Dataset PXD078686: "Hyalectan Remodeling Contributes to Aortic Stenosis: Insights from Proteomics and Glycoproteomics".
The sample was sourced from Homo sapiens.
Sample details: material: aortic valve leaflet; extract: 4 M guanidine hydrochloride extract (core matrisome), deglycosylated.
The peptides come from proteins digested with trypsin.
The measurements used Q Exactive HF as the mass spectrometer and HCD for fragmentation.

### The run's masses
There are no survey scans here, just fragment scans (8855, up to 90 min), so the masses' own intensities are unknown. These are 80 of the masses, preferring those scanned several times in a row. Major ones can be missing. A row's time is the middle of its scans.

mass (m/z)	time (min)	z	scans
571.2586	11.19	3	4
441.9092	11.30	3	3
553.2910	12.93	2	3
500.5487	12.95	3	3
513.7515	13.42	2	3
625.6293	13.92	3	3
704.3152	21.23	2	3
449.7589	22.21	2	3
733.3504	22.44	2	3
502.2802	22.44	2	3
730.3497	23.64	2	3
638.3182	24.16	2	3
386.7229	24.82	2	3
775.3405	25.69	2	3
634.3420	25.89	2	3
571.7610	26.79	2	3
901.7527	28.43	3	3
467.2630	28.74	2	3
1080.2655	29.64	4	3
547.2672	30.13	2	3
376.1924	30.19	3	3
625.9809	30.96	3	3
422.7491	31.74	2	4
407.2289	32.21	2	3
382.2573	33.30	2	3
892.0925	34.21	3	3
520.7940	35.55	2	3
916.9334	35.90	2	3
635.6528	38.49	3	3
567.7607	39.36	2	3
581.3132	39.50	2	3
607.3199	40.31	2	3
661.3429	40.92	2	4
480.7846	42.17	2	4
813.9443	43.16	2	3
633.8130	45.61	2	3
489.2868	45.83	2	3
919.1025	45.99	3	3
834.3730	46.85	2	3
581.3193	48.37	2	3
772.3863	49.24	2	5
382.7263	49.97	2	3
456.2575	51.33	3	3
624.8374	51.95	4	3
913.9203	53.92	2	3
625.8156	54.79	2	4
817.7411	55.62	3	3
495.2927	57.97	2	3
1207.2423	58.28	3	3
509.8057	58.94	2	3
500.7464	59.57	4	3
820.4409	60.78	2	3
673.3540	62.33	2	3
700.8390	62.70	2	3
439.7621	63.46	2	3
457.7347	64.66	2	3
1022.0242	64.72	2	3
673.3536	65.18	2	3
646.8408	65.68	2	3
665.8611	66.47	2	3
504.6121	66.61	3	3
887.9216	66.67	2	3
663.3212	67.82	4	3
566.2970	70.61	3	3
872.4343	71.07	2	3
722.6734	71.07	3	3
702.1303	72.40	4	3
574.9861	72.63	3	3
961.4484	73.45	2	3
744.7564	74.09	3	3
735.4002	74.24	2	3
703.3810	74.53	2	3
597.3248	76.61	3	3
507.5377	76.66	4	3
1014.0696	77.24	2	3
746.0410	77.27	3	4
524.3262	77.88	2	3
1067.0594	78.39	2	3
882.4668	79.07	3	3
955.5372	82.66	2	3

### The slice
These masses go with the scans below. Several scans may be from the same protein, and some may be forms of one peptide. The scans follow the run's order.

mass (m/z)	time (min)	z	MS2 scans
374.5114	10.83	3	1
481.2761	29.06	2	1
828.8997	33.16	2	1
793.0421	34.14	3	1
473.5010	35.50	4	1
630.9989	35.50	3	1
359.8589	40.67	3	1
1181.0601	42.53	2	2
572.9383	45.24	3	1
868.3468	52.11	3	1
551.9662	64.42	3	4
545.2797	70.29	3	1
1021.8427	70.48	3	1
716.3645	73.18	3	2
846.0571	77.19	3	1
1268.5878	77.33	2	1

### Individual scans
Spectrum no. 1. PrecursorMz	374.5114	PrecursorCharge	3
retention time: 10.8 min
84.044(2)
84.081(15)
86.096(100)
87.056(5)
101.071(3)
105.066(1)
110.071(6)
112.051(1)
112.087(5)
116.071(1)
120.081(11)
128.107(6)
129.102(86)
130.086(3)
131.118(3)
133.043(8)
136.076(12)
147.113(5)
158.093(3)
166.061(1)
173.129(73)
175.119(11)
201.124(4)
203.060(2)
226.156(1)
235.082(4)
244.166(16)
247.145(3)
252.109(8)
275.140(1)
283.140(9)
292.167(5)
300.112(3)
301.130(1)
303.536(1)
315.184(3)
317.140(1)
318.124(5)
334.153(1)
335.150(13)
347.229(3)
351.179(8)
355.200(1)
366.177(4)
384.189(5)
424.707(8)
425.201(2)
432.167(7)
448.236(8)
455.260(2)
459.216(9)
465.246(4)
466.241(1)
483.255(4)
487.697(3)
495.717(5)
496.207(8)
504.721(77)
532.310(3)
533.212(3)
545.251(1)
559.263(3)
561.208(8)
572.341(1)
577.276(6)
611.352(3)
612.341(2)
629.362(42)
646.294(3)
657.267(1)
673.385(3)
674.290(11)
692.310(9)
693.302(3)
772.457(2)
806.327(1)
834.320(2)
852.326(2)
Interpretation: LC[+57.0215]RDELC[+57.0215]R
Conf.: firm, 99%
Runners-up: nothing close
Source protein: Complement C3 (C3, P01024)
Ion assignments: [(84.04, "immonium E-H2O"), (86.10, "immonium L/I"), (112.09, "immonium R-NH3"), (133.04, "immonium C(cam)"), (158.09, "y1-NH3"), (175.12, "y1"), (317.14, "y2-H2O"), (318.12, "y2-NH3"), (335.15, "y2"), (424.71, "y6 2+"), (432.17, "internal-C[+57.0215]RD"), (448.24, "y3"), (495.72, "y7-H2O 2+"), (496.21, "y7-NH3 2+"), (504.72, "y7 2+"), (545.25, "b4"), (559.26, "y4-H2O"), (561.21, "internal-C[+57.0215]RDE"), (577.28, "y4"), (657.27, "b5-NH3"), (674.29, "b5"), (692.31, "y5")]
Likely interfering peptide: VNHVTLSQPK, 3+, precursor 374.88. Ions: y1 147.11, y2 244.17, b3 351.18, y5 572.34, y6 673.39, y7 772.46

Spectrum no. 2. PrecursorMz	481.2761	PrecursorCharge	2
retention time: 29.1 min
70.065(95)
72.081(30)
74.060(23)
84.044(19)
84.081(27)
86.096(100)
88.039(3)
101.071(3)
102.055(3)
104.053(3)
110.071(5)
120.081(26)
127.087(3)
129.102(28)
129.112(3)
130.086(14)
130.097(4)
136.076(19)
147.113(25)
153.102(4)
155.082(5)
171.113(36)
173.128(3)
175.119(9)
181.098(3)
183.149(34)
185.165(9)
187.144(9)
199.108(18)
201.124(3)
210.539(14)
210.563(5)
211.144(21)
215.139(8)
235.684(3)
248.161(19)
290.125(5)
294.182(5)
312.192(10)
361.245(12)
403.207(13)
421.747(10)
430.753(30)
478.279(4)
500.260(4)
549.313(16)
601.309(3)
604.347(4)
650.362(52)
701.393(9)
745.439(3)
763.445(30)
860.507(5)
Interpretation: LPMASTITK
Conf.: fair, 70%
Runners-up: nothing close
Source protein: Dynein regulatory complex protein 9 (IQCG, Q9H095), if the peptide is right
Ion assignments: [(70.07, "immonium P"), (74.06, "immonium T"), (84.08, "immonium K-NH3"), (86.10, "immonium L/I"), (104.05, "immonium M"), (129.10, "y1-H2O"), (130.09, "y1-NH3"), (147.11, "y1"), (183.15, "a2"), (187.14, "internal-TI-CO"), (211.14, "b2"), (215.14, "internal-TI"), (248.16, "y2"), (361.25, "y3"), (500.26, "b5"), (549.31, "y5"), (601.31, "b6")]

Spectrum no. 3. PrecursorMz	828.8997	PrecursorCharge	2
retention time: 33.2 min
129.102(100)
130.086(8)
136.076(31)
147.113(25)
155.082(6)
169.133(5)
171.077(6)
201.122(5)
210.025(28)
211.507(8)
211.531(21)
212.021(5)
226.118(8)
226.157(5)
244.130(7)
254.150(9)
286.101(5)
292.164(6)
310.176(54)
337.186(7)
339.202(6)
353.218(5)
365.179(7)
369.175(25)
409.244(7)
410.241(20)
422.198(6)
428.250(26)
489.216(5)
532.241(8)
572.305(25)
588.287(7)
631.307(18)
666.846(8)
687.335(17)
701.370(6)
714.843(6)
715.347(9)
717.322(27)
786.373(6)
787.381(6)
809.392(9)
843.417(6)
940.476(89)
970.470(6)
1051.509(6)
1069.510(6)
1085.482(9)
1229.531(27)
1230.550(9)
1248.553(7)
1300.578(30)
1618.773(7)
Interpretation: LDKAC[+57.0215]EPGVDYVYK
Conf.: firm, 99%
Runners-up: nothing close
Source protein: Complement C3 (C3, P01024)
Ion assignments: [(129.10, "y1-H2O"), (130.09, "y1-NH3"), (136.08, "immonium Y"), (147.11, "y1"), (155.08, "internal-PG"), (201.12, "a2"), (244.13, "internal-DK"), (254.15, "internal-PGV"), (292.16, "y2-H2O"), (310.18, "y2"), (339.20, "b3-H2O"), (369.18, "internal-PGVD"), (409.24, "y3"), (410.24, "b4-H2O"), (428.25, "b4"), (532.24, "internal-PGVDY"), (572.31, "y4"), (588.29, "b5"), (631.31, "internal-PGVDYV"), (687.34, "y5"), (714.84, "y12 2+"), (715.35, "y12 2+ 13C"), (717.32, "b6"), (843.42, "y7"), (940.48, "y8"), (970.47, "b9"), (1051.51, "y9-H2O"), (1069.51, "y9"), (1085.48, "b10"), (1229.53, "y10"), (1230.55, "b11-H2O"), (1248.55, "b11"), (1300.58, "y11")]

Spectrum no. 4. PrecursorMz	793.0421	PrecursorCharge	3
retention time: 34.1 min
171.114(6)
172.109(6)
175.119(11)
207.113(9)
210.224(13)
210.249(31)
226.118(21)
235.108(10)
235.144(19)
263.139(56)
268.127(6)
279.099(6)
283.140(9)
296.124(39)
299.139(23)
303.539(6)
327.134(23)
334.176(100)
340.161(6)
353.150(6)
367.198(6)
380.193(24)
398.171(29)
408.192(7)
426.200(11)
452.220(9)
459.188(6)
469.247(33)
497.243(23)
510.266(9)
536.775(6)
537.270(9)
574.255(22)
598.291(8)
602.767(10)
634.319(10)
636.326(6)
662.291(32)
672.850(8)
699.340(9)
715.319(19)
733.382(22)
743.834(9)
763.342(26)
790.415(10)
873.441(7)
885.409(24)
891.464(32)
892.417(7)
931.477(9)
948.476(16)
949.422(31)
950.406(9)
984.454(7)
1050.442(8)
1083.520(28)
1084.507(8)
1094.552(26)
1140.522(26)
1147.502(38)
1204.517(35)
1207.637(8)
Interpretation: TGPP[+15.9949]GPP[+15.9949]GVVGPQGPTGETGPM[+15.9949]GER
Conf.: speculative, 20%
Runners-up: TGPP[+15.9949]GPP[+15.9949]GVVGPQGPTGETGP[+15.9949]MGER [speculative, 10%]
The doubt is over which residue is modified.
Source protein: Collagen alpha-1(V) chain (COL5A1, P20908), if the peptide is right
Ion assignments, taking the likeliest candidate: [(175.12, "y1"), (268.13, "internal-GPP[+15.9949]"), (283.14, "internal-GPQ"), (340.16, "internal-GPQG"), (367.20, "internal-PP[+15.9949]GV"), (380.19, "internal-PQGP"), (408.19, "b5-H2O"), (426.20, "b5"), (537.27, "internal-P[+15.9949]GPP[+15.9949]GV"), (574.26, "y11 2+"), (598.29, "y6-CH4SO"), (602.77, "y12 2+"), (662.29, "y6"), (699.34, "y7-CH4SO"), (715.32, "y14 2+"), (743.83, "y15 2+"), (763.34, "y7"), (873.44, "b10-H2O"), (885.41, "y9-CH4SO"), (891.46, "b10"), (948.48, "b11"), (1050.44, "y10"), (1140.52, "y12-CH4SO"), (1147.50, "y11"), (1204.52, "y12")]

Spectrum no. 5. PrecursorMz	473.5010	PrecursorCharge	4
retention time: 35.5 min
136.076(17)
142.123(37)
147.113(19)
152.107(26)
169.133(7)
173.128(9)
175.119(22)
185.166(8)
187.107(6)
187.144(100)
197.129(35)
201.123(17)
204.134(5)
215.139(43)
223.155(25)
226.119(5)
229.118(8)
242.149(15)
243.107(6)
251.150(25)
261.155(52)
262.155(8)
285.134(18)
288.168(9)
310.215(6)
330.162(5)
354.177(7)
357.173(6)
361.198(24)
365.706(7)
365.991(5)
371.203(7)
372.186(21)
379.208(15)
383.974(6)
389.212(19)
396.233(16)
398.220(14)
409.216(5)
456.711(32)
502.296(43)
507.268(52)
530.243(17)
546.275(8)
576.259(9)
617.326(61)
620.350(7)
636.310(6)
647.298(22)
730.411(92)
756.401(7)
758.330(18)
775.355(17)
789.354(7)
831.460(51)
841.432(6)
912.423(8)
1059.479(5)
Interpretation: HIQQIVLFHQAGEEGGK
Conf.: firm, 99%
Runners-up: nothing close
Source protein: Coiled-coil domain-containing protein 80 (CCDC80, Q76M96)
Ion assignments: [(147.11, "y1"), (187.11, "y2-NH3"), (204.13, "y2"), (223.16, "a2"), (251.15, "b2"), (261.16, "y3"), (361.20, "b3-H2O"), (372.19, "y4-H2O"), (379.21, "b3"), (398.22, "internal-LFH"), (456.71, "y9 2+"), (507.27, "b4"), (530.24, "y10 2+"), (576.26, "y6"), (620.35, "b5"), (647.30, "y7"), (758.33, "y8-NH3"), (775.36, "y8"), (912.42, "y9"), (1059.48, "y10")]

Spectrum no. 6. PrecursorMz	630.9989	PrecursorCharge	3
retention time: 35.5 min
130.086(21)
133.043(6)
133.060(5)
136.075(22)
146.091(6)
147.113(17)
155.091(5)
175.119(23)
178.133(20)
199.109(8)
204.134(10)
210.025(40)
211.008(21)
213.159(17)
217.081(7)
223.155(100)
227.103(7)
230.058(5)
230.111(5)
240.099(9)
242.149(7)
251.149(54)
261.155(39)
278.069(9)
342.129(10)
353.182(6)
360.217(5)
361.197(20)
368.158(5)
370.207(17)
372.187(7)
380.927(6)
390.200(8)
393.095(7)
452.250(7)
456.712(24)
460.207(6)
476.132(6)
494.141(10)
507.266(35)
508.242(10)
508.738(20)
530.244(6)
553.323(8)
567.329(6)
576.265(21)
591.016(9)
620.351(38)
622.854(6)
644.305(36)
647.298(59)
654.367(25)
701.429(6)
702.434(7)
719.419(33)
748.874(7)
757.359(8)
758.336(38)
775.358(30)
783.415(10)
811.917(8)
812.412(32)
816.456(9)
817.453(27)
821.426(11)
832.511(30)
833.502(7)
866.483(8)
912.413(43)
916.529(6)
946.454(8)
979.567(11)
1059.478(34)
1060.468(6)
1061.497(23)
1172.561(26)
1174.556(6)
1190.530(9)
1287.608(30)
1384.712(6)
Same neutral mass as scan 5, in a different charge state and at about the same time. The peaks in common include that scan's y3, y6, y7, y8, y9, y9 2+, y10 and y10 2+.
Interpretation: HIQQIVLFHQAGEEGGK
Conf.: firm, 99%
Runners-up: nothing close
Source protein: Coiled-coil domain-containing protein 80 (CCDC80, Q76M96)
Ion assignments: [(130.09, "y1-NH3"), (147.11, "y1"), (204.13, "y2"), (213.16, "internal-IV"), (223.16, "a2"), (242.15, "internal-IQ"), (251.15, "b2"), (261.16, "y3"), (360.22, "b6 2+"), (361.20, "b3-H2O"), (370.21, "internal-IQQ"), (372.19, "y4-H2O"), (390.20, "y4"), (456.71, "y9 2+"), (507.27, "b4"), (530.24, "y10 2+"), (576.27, "y6"), (620.35, "b5"), (622.85, "b10 2+"), (647.30, "y7"), (719.42, "b6"), (757.36, "y8-H2O"), (758.34, "y8-NH3"), (775.36, "y8"), (811.92, "y15-H2O 2+"), (812.41, "y15-NH3 2+"), (832.51, "b7"), (912.41, "y9"), (979.57, "b8"), (1059.48, "y10"), (1172.56, "y11"), (1384.71, "y13")]

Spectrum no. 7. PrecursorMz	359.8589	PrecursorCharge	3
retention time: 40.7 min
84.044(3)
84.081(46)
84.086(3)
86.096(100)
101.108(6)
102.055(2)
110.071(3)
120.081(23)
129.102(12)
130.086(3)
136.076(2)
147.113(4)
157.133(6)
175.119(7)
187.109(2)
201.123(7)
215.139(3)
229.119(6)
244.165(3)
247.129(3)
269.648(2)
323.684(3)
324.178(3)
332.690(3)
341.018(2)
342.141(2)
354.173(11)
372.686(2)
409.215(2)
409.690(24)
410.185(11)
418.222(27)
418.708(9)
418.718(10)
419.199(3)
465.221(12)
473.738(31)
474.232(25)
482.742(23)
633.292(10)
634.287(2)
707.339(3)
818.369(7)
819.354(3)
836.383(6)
Interpretation: LKEM[+15.9949]AAAAEK
Conf.: firm, 99%
Runners-up: nothing close
Source protein: Sterile alpha motif domain-containing protein 14 (SAMD14, Q8IZD0)
Ion assignments: [(84.04, "immonium E-H2O"), (84.08, "immonium K-NH3"), (86.10, "immonium L/I"), (101.11, "immonium K"), (102.06, "immonium E"), (129.10, "y1-H2O"), (130.09, "y1-NH3"), (147.11, "y1"), (354.17, "y7 2+"), (409.69, "y8-H2O 2+"), (410.19, "y8-NH3 2+"), (473.74, "y9-H2O 2+"), (474.23, "y9-NH3 2+"), (482.74, "y9 2+"), (707.34, "y7"), (818.37, "y8-H2O"), (819.35, "y8-NH3"), (836.38, "y8")]

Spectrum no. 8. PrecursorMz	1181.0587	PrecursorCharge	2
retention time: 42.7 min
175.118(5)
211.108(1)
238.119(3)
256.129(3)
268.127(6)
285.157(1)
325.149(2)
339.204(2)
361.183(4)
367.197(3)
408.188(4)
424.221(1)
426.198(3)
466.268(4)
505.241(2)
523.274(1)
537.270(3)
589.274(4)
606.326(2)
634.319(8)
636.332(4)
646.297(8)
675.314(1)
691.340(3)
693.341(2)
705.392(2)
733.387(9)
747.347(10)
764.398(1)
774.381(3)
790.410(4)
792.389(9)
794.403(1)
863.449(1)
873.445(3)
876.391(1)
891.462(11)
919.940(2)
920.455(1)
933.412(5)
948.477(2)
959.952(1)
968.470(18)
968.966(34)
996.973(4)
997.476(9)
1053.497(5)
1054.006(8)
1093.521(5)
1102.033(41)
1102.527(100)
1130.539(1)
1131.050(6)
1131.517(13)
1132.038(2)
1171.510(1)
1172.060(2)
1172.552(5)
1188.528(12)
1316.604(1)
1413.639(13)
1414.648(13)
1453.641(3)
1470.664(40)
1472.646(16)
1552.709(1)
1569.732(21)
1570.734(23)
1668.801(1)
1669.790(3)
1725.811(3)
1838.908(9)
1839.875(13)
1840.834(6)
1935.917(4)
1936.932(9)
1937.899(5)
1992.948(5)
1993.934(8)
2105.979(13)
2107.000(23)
Interpretation: TGPP[+15.9949]GPP[+15.9949]GVVGPQGPTGETGPMGER
Conf.: fair, 75%
Runners-up: nothing close
Source protein: Collagen alpha-1(V) chain (COL5A1, P20908), if the peptide is right
Ion assignments: [(175.12, "y1"), (211.11, "internal-PP[+15.9949]"), (238.12, "b3-H2O"), (256.13, "b3"), (268.13, "internal-GPP[+15.9949]"), (325.15, "internal-GPP[+15.9949]G"), (361.18, "y3"), (367.20, "internal-PP[+15.9949]GV"), (408.19, "b5-H2O"), (426.20, "b5"), (466.27, "internal-PP[+15.9949]GVV"), (505.24, "b6-H2O"), (537.27, "internal-P[+15.9949]GPP[+15.9949]GV"), (589.27, "y5"), (646.30, "y6"), (675.31, "b8-H2O"), (747.35, "y7"), (764.40, "a9"), (774.38, "b9-H2O"), (792.39, "b9"), (873.45, "b10-H2O"), (876.39, "y8"), (891.46, "b10"), (919.94, "y19 2+"), (933.41, "y9"), (948.48, "b11"), (959.95, "y20-NH3 2+"), (968.47, "y20 2+"), (968.97, "y20 2+ 13C"), (996.97, "y21 2+"), (997.48, "y21 2+ 13C"), (1053.50, "y22 2+"), (1054.01, "y22 2+ 13C"), (1093.52, "y23-NH3 2+"), (1102.03, "y23 2+"), (1102.53, "y23 2+ 13C"), (1130.54, "y24 2+"), (1131.52, "y11"), (1171.51, "y12-NH3"), (1172.06, "p-H2O 2+"), (1172.55, "p-NH3 2+"), (1188.53, "y12"), (1316.60, "y13"), (1413.64, "y14"), (1414.65, "y14 13C"), (1453.64, "y15-NH3"), (1470.66, "y15"), (1552.71, "y16-NH3"), (1569.73, "y16"), (1570.73, "y16 13C"), (1668.80, "y17"), (1725.81, "y18"), (1935.92, "y20"), (1936.93, "y20 13C"), (1992.95, "y21"), (2105.98, "y22")]

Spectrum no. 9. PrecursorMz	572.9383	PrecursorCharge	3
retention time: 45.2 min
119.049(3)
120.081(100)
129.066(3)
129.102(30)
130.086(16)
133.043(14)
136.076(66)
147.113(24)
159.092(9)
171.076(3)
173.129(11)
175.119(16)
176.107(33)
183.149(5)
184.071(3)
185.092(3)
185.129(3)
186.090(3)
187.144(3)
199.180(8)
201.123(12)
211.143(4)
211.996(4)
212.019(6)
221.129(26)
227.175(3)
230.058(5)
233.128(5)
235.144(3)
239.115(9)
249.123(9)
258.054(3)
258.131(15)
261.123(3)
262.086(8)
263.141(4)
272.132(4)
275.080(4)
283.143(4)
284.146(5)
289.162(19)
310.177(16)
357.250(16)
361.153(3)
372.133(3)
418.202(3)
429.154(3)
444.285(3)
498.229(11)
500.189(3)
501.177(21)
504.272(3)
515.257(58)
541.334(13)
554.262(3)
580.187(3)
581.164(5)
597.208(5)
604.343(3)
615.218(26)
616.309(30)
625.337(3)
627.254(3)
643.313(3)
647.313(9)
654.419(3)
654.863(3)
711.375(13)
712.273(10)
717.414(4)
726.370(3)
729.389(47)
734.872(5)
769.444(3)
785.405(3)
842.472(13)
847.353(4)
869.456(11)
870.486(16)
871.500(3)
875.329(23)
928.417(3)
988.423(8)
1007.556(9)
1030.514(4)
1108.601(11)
Interpretation: NPC[+57.0215]QDPYILTPENR
Conf.: firm, 98%
Runners-up: nothing close
Source protein: EGF-containing fibulin-like extracellular matrix protein 1 (EFEMP1, Q12805)
Ion assignments: [(133.04, "immonium C(cam)"), (136.08, "immonium Y"), (175.12, "y1"), (249.12, "y4-H2O 2+"), (258.13, "y4 2+"), (272.13, "y2-NH3"), (289.16, "y2"), (372.13, "b3"), (418.20, "y3"), (498.23, "y4-NH3"), (500.19, "b4"), (501.18, "internal-PC[+57.0215]QD"), (515.26, "y4"), (597.21, "b5-H2O"), (615.22, "b5"), (616.31, "y5"), (711.38, "y6-H2O"), (712.27, "b6"), (729.39, "y6"), (842.47, "y7"), (875.33, "b7"), (988.42, "b8")]
Likely interfering peptide: FTC[+57.0215]TVTHTDLPSPLK, 3+, precursor 572.96. Ions: y1 147.11, y3 357.25, y5 541.33, y6 654.42, y7 769.44, y9 1007.56, y10 1108.60

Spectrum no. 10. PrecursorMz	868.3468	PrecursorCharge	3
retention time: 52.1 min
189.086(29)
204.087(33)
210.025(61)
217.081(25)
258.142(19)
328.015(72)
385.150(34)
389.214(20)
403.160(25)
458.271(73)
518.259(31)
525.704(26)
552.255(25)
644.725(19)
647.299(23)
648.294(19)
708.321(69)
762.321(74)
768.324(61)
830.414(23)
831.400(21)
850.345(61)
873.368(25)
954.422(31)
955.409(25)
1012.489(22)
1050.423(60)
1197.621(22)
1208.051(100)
Interpretation: DTWVEHWPEEDEC[+57.0215]QDEENQK
Conf.: good, 90%
Runners-up: nothing close
Source protein: Complement C3 (C3, P01024)
Ion assignments: [(189.09, "a2"), (217.08, "b2"), (258.14, "y2-NH3"), (385.15, "b3-H2O"), (389.21, "y3"), (403.16, "b3"), (518.26, "y4"), (525.70, "y8 2+"), (552.26, "internal-WVEH"), (647.30, "y5"), (762.32, "y6"), (768.32, "b6"), (873.37, "y7-NH3"), (954.42, "b7"), (1050.42, "y8")]

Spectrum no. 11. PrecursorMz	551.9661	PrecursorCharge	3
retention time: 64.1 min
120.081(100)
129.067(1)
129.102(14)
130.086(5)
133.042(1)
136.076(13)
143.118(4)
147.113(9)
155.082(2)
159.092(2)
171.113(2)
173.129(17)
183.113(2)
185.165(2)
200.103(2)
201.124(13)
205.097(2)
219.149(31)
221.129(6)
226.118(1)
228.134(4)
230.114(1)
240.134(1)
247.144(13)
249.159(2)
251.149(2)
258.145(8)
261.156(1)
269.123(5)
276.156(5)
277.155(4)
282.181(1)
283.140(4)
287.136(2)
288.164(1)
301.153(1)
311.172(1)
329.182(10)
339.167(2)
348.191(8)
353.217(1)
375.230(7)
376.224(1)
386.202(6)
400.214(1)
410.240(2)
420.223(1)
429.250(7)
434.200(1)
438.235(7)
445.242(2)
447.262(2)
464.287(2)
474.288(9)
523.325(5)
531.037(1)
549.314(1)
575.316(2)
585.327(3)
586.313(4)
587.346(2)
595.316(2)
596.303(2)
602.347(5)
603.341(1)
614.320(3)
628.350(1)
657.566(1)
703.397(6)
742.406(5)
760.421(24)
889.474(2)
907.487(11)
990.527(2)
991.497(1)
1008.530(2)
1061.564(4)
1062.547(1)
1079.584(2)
Interpretation: FVTVQATFGTQVVEK
Conf.: firm, 99%
Runners-up: nothing close
Source protein: Complement C3 (C3, P01024)
Ion assignments: [(120.08, "immonium F"), (129.10, "y1-H2O"), (130.09, "y1-NH3"), (147.11, "y1"), (173.13, "internal-VT-CO"), (183.11, "internal-VT-H2O"), (200.10, "internal-QA"), (201.12, "internal-VT"), (205.10, "internal-FG"), (219.15, "a2"), (228.13, "internal-VQ"), (230.11, "internal-TQ"), (247.14, "b2"), (258.15, "y2-H2O"), (269.12, "internal-GTQ-H2O"), (276.16, "y2"), (283.14, "internal-QAT-H2O"), (287.14, "internal-GTQ"), (301.15, "internal-QAT"), (311.17, "internal-TVQ-H2O"), (329.18, "internal-TVQ"), (348.19, "b3"), (375.23, "y3"), (386.20, "internal-GTQV"), (429.25, "b4-H2O"), (434.20, "internal-FGTQ"), (445.24, "y8-H2O 2+"), (447.26, "b4"), (474.29, "y4"), (575.32, "b5"), (585.33, "y5-NH3"), (595.32, "y11-H2O 2+"), (602.35, "y5"), (628.35, "b6-H2O"), (703.40, "y6"), (742.41, "y7-H2O"), (760.42, "y7"), (889.47, "y8-H2O"), (907.49, "y8"), (990.53, "y9-H2O"), (991.50, "y9-NH3"), (1008.53, "y9"), (1061.56, "y10-H2O"), (1062.55, "y10-NH3"), (1079.58, "y10")]

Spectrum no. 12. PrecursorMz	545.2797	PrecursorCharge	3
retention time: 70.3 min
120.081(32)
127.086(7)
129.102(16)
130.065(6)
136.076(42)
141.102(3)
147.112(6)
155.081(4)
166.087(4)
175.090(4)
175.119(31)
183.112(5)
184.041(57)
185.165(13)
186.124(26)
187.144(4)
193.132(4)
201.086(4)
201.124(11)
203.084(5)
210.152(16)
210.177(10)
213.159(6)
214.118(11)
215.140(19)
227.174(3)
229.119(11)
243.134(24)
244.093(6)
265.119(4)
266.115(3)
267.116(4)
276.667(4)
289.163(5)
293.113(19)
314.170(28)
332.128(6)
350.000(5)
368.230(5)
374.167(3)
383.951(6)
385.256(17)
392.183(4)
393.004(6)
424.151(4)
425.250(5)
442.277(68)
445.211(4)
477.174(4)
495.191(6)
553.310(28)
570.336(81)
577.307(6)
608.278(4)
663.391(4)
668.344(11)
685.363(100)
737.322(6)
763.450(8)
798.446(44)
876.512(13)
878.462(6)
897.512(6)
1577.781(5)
Interpretation: LEAMYEVIDQGPIR
Conf.: firm, 99%
Runners-up: nothing close
Source protein: Coiled-coil domain-containing protein 80 (CCDC80, Q76M96)
Ion assignments: [(127.09, "internal-GP-CO"), (136.08, "immonium Y"), (155.08, "internal-GP"), (175.09, "internal-AM-CO"), (175.12, "y1"), (185.17, "internal-VI-CO"), (193.13, "y3 2+"), (201.09, "internal-EA"), (201.12, "internal-EV-CO"), (203.08, "internal-AM"), (213.16, "internal-VI"), (215.14, "a2"), (229.12, "internal-EV"), (243.13, "b2"), (244.09, "internal-DQ"), (265.12, "internal-YE-CO"), (293.11, "internal-YE"), (314.17, "b3"), (332.13, "internal-EAM"), (368.23, "y3-NH3"), (385.26, "y3"), (392.18, "internal-YEV"), (424.15, "internal-MYE"), (425.25, "y4-NH3"), (442.28, "y4"), (445.21, "b4"), (495.19, "internal-EAMY"), (553.31, "y5-NH3"), (570.34, "y5"), (608.28, "b5"), (668.34, "y6-NH3"), (685.36, "y6"), (737.32, "b6"), (798.45, "y7"), (897.51, "y8")]

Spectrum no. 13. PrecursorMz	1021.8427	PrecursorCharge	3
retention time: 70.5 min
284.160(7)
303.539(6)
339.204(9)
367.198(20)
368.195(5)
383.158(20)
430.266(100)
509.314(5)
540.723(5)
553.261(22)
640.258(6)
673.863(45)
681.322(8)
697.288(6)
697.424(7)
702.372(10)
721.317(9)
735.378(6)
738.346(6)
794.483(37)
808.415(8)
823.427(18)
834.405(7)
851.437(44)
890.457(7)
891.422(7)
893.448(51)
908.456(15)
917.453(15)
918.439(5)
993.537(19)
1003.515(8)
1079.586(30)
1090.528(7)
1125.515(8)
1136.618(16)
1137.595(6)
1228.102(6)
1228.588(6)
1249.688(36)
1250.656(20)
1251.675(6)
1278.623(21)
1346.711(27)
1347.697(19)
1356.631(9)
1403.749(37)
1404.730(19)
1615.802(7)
Interpretation: GIP[+15.9949]GPVGEQGLP[+15.9949]GSP[+15.9949]GPDGPP[+15.9949]GPMGPPGLP[+15.9949]GLK
Conf.: speculative, 35%
Runners-up: nothing close
Source protein: Collagen alpha-1(V) chain (COL5A1, P20908), if the peptide is right
Ion assignments: [(284.16, "b3"), (367.20, "internal-P[+15.9949]GPV"), (383.16, "internal-P[+15.9949]GPD"), (430.27, "y4"), (553.26, "internal-P[+15.9949]GPVGE"), (673.86, "y14 2+"), (697.42, "y7"), (702.37, "y15 2+"), (794.48, "y8"), (808.42, "y17 2+"), (823.43, "a9"), (834.41, "b9-NH3"), (851.44, "b9"), (891.42, "b10-NH3"), (893.45, "y19 2+"), (908.46, "b10"), (1003.52, "b11-H2O"), (1079.59, "y11"), (1136.62, "y12"), (1278.62, "b14"), (1346.71, "y14"), (1403.75, "y15"), (1615.80, "y17")]

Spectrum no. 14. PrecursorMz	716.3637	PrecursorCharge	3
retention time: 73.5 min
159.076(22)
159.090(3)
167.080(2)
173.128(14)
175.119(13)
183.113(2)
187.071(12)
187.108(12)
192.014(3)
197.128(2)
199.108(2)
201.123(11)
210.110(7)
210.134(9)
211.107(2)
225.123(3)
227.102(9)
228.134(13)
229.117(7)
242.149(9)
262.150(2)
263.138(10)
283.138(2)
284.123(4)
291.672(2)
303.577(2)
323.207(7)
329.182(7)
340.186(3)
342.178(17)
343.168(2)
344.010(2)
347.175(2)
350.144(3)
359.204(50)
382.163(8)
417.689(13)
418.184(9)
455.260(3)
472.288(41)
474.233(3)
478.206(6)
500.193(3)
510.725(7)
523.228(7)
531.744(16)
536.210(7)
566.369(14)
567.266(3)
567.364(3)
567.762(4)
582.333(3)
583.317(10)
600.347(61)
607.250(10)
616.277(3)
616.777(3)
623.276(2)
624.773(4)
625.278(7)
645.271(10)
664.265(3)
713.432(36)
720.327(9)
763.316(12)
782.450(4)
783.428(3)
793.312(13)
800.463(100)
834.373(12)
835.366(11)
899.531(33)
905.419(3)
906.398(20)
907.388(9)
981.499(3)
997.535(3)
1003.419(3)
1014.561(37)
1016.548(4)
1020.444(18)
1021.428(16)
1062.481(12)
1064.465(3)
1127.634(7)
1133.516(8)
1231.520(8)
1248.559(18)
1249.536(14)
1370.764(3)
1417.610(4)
Interpretation: DAPDHQELNLDVSLQLPSR
Conf.: firm, 99%
Runners-up: nothing close
Source protein: Complement C3 (C3, P01024)
Ion assignments: [(159.08, "a2"), (173.13, "internal-SL-CO"), (175.12, "y1"), (183.11, "internal-SL-H2O"), (187.07, "b2"), (187.11, "internal-VS"), (201.12, "internal-SL"), (228.13, "y4-NH3 2+"), (229.12, "internal-LD"), (242.15, "internal-LQ"), (262.15, "y2"), (284.12, "b3"), (291.67, "y5-H2O 2+"), (329.18, "internal-SLQ"), (342.18, "y3-NH3"), (350.14, "internal-PDH"), (359.20, "y3"), (455.26, "y4-NH3"), (472.29, "y4"), (478.21, "internal-PDHQ"), (510.73, "b9 2+"), (536.21, "b5"), (567.27, "b10 2+"), (567.76, "b10 2+ 13C"), (582.33, "y5-H2O"), (583.32, "y5-NH3"), (600.35, "y5"), (607.25, "internal-PDHQE"), (624.77, "b11 2+"), (664.27, "b6"), (713.43, "y6"), (720.33, "internal-PDHQEL"), (782.45, "y7-H2O"), (783.43, "y7-NH3"), (793.31, "b7"), (800.46, "y7"), (899.53, "y8"), (906.40, "b8"), (997.54, "y9-NH3"), (1003.42, "b9-NH3"), (1014.56, "y9"), (1020.44, "b9"), (1127.63, "y10"), (1133.52, "b10"), (1231.52, "b11-NH3"), (1248.56, "b11"), (1417.61, "b13-NH3")]

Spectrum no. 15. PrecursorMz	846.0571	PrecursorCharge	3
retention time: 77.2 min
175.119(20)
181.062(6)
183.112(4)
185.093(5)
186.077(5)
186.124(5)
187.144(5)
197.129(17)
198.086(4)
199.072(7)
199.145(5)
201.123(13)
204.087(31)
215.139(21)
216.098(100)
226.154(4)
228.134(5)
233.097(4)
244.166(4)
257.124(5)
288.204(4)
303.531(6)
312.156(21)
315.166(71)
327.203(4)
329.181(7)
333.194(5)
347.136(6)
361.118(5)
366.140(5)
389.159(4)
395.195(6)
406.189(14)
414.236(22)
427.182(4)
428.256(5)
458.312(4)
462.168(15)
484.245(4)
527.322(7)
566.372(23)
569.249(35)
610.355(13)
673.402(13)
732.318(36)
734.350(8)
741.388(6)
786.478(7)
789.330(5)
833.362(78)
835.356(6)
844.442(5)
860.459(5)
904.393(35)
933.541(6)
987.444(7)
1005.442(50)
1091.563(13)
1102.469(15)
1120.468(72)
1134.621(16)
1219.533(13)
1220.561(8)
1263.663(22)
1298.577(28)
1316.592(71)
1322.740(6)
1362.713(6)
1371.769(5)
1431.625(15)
Interpretation: SQVVLTMTNMDPVDTATYYC[+57.0215]AR
Conf.: firm, 99%
Runners-up: nothing close
Source protein: Immunoglobulin heavy variable 2-26 (IGHV2-26, A0A0B4J1V2)
Ion assignments: [(175.12, "y1"), (187.14, "internal-LT-CO"), (197.13, "internal-PV"), (198.09, "b2-H2O"), (199.07, "b2-NH3"), (199.15, "internal-VV"), (215.14, "internal-LT"), (216.10, "b2"), (228.13, "internal-QV"), (233.10, "internal-TM"), (312.16, "internal-DPV"), (315.17, "b3"), (327.20, "internal-QVV"), (347.14, "internal-MTN"), (361.12, "internal-NMD"), (389.16, "y3-NH3"), (406.19, "y3"), (414.24, "b4"), (427.18, "internal-DPVD"), (462.17, "internal-TNMD"), (527.32, "b5"), (569.25, "y4"), (610.36, "b6-H2O"), (732.32, "y5"), (741.39, "b7-H2O"), (833.36, "y6"), (860.46, "b8"), (904.39, "y7"), (987.44, "y8-H2O"), (1005.44, "y8"), (1102.47, "y9-H2O"), (1120.47, "y9"), (1219.53, "y10"), (1220.56, "b11"), (1298.58, "y11-H2O"), (1316.59, "y11"), (1431.63, "y12")]

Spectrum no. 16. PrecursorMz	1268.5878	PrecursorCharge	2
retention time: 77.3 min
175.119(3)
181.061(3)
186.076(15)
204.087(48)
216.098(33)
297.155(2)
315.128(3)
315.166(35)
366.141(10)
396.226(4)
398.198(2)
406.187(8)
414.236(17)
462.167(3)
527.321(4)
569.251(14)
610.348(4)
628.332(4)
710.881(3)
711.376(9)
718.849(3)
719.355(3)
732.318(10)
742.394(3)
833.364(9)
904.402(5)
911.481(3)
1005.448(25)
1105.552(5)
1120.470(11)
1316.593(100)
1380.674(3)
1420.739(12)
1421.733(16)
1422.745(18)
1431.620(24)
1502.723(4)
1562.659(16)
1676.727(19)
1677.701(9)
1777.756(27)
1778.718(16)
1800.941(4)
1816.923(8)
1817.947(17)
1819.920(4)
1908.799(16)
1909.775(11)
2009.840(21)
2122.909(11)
Same neutral mass as scan 15, at another charge and at about the same time. Recurring here: that scan's y4, y5, y6, y7, y8, y9, y11 and y12.
Interpretation: SQVVLTMTNMDPVDTATYYC[+57.0215]AR
Conf.: good, 90%
Runners-up: nothing close
Source protein: Immunoglobulin heavy variable 2-26 (IGHV2-26, A0A0B4J1V2)
Ion assignments: [(175.12, "y1"), (216.10, "b2"), (297.16, "b3-H2O"), (315.17, "b3"), (396.23, "b4-H2O"), (406.19, "y3"), (414.24, "b4"), (462.17, "internal-TNMD"), (527.32, "b5"), (569.25, "y4"), (610.35, "b6-H2O"), (732.32, "y5"), (833.36, "y6"), (904.40, "y7"), (1005.45, "y8"), (1105.55, "b10"), (1120.47, "y9"), (1316.59, "y11"), (1431.62, "y12"), (1562.66, "y13"), (1676.73, "y14"), (1777.76, "y15"), (1908.80, "y16"), (2009.84, "y17"), (2122.91, "y18")]

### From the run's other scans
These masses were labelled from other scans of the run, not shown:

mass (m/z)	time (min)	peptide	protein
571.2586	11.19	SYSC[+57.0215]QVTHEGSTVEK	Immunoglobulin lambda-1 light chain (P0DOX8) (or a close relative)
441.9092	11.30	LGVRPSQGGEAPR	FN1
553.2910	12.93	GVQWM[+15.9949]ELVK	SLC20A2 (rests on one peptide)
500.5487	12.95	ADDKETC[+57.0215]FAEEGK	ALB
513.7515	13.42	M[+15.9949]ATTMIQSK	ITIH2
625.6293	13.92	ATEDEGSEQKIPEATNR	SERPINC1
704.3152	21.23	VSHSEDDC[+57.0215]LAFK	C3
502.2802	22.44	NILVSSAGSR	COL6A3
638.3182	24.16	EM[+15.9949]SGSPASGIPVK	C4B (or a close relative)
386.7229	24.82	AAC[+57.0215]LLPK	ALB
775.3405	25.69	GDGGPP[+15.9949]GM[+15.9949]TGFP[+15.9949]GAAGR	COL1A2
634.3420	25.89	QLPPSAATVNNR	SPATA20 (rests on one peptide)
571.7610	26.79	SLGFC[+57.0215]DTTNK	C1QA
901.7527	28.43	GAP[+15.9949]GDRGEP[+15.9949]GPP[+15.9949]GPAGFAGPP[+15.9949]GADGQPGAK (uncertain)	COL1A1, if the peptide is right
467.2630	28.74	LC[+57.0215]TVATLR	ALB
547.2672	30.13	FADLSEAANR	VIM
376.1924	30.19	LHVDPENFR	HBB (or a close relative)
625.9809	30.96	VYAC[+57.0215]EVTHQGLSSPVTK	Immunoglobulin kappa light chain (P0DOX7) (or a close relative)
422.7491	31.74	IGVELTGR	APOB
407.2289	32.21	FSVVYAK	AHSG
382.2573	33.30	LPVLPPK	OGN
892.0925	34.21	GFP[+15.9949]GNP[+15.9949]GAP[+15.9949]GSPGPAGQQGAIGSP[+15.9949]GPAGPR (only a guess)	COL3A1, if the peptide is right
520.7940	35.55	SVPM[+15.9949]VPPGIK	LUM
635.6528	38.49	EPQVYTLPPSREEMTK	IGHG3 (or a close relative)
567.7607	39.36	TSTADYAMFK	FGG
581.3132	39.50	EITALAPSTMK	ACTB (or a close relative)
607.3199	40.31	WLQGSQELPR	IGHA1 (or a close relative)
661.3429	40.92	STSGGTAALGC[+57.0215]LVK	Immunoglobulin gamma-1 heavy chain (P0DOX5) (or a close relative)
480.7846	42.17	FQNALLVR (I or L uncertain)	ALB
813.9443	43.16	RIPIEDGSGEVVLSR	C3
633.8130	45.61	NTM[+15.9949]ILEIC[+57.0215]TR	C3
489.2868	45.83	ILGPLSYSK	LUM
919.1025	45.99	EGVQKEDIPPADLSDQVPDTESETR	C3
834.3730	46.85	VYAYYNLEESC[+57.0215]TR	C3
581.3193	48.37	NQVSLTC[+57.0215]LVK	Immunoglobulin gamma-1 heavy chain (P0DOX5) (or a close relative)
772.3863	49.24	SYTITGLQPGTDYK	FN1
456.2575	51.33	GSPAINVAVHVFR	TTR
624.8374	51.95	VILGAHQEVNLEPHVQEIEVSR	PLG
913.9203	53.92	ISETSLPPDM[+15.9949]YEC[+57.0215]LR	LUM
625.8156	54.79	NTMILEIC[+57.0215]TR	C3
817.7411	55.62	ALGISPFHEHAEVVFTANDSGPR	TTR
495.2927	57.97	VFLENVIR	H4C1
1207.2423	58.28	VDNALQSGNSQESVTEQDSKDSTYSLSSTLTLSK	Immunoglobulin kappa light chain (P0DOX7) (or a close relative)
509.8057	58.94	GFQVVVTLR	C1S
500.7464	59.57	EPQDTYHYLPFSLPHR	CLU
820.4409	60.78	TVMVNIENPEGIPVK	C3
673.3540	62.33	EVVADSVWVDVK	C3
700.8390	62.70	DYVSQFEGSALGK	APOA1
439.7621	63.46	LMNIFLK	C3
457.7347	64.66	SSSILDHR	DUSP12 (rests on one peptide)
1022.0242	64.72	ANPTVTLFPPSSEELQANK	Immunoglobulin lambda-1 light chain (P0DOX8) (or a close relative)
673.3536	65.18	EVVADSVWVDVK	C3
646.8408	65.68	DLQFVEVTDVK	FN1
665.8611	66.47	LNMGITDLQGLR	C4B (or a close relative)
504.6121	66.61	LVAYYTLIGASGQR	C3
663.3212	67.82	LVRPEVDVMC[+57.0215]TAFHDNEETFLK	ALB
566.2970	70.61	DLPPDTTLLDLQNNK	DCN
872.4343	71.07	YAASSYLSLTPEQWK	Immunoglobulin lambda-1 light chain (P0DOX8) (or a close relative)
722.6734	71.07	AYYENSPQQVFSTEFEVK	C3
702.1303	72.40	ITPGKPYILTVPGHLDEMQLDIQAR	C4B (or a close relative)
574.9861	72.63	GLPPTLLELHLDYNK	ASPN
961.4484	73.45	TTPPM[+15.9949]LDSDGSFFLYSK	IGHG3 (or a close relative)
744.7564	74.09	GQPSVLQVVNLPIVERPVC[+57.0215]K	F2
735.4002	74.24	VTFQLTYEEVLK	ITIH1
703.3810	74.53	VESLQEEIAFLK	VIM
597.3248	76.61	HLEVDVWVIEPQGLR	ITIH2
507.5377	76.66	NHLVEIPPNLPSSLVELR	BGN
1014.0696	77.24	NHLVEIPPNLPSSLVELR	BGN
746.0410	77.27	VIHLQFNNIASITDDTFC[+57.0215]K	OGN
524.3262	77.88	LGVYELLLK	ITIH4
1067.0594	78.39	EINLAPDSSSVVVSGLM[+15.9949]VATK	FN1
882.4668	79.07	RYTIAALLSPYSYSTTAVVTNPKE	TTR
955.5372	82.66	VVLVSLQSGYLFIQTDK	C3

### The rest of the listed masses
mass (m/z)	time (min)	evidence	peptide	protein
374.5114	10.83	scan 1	LC[+57.0215]RDELC[+57.0215]R	C3
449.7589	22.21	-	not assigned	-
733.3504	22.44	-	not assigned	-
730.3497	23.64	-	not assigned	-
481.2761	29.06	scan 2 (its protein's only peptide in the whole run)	LPMASTITK (uncertain)	IQCG, if the peptide is right (rests on one peptide)
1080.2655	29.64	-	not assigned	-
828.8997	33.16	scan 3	LDKAC[+57.0215]EPGVDYVYK	C3
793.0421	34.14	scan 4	TGPP[+15.9949]GPP[+15.9949]GVVGPQGPTGETGPM[+15.9949]GER (only a guess)	COL5A1, if the peptide is right
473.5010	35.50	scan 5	HIQQIVLFHQAGEEGGK	CCDC80
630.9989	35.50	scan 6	HIQQIVLFHQAGEEGGK	CCDC80
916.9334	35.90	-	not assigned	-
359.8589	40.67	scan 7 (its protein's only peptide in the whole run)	LKEM[+15.9949]AAAAEK	SAMD14 (rests on one peptide)
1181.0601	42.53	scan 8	TGPP[+15.9949]GPP[+15.9949]GVVGPQGPTGETGPMGER (uncertain)	COL5A1, if the peptide is right
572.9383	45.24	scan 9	NPC[+57.0215]QDPYILTPENR	EFEMP1
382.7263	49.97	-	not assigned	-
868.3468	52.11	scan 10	DTWVEHWPEEDEC[+57.0215]QDEENQK	C3
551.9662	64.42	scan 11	FVTVQATFGTQVVEK	C3
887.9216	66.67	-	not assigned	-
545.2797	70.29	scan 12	LEAMYEVIDQGPIR	CCDC80
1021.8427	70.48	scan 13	GIP[+15.9949]GPVGEQGLP[+15.9949]GSP[+15.9949]GPDGPP[+15.9949]GPMGPPGLP[+15.9949]GLK (only a guess)	COL5A1, if the peptide is right
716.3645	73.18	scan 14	DAPDHQELNLDVSLQLPSR	C3
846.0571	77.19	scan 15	SQVVLTMTNMDPVDTATYYC[+57.0215]AR	IGHV2-26
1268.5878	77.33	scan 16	SQVVLTMTNMDPVDTATYYC[+57.0215]AR	IGHV2-26

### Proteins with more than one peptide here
- Scans 1, 3, 10, 11 and 14: 5 peptides of Complement C3 (C3, P01024). These scans cover residues 105-119, 1285-1303, 1505-1512, 1533-1546 and 1625-1644 of its 1663 residues.
- Scans 5, 6 and 12: 2 peptides of Coiled-coil domain-containing protein 80 (CCDC80, Q76M96). These scans cover residues 183-199 and 254-267 of its 950 residues.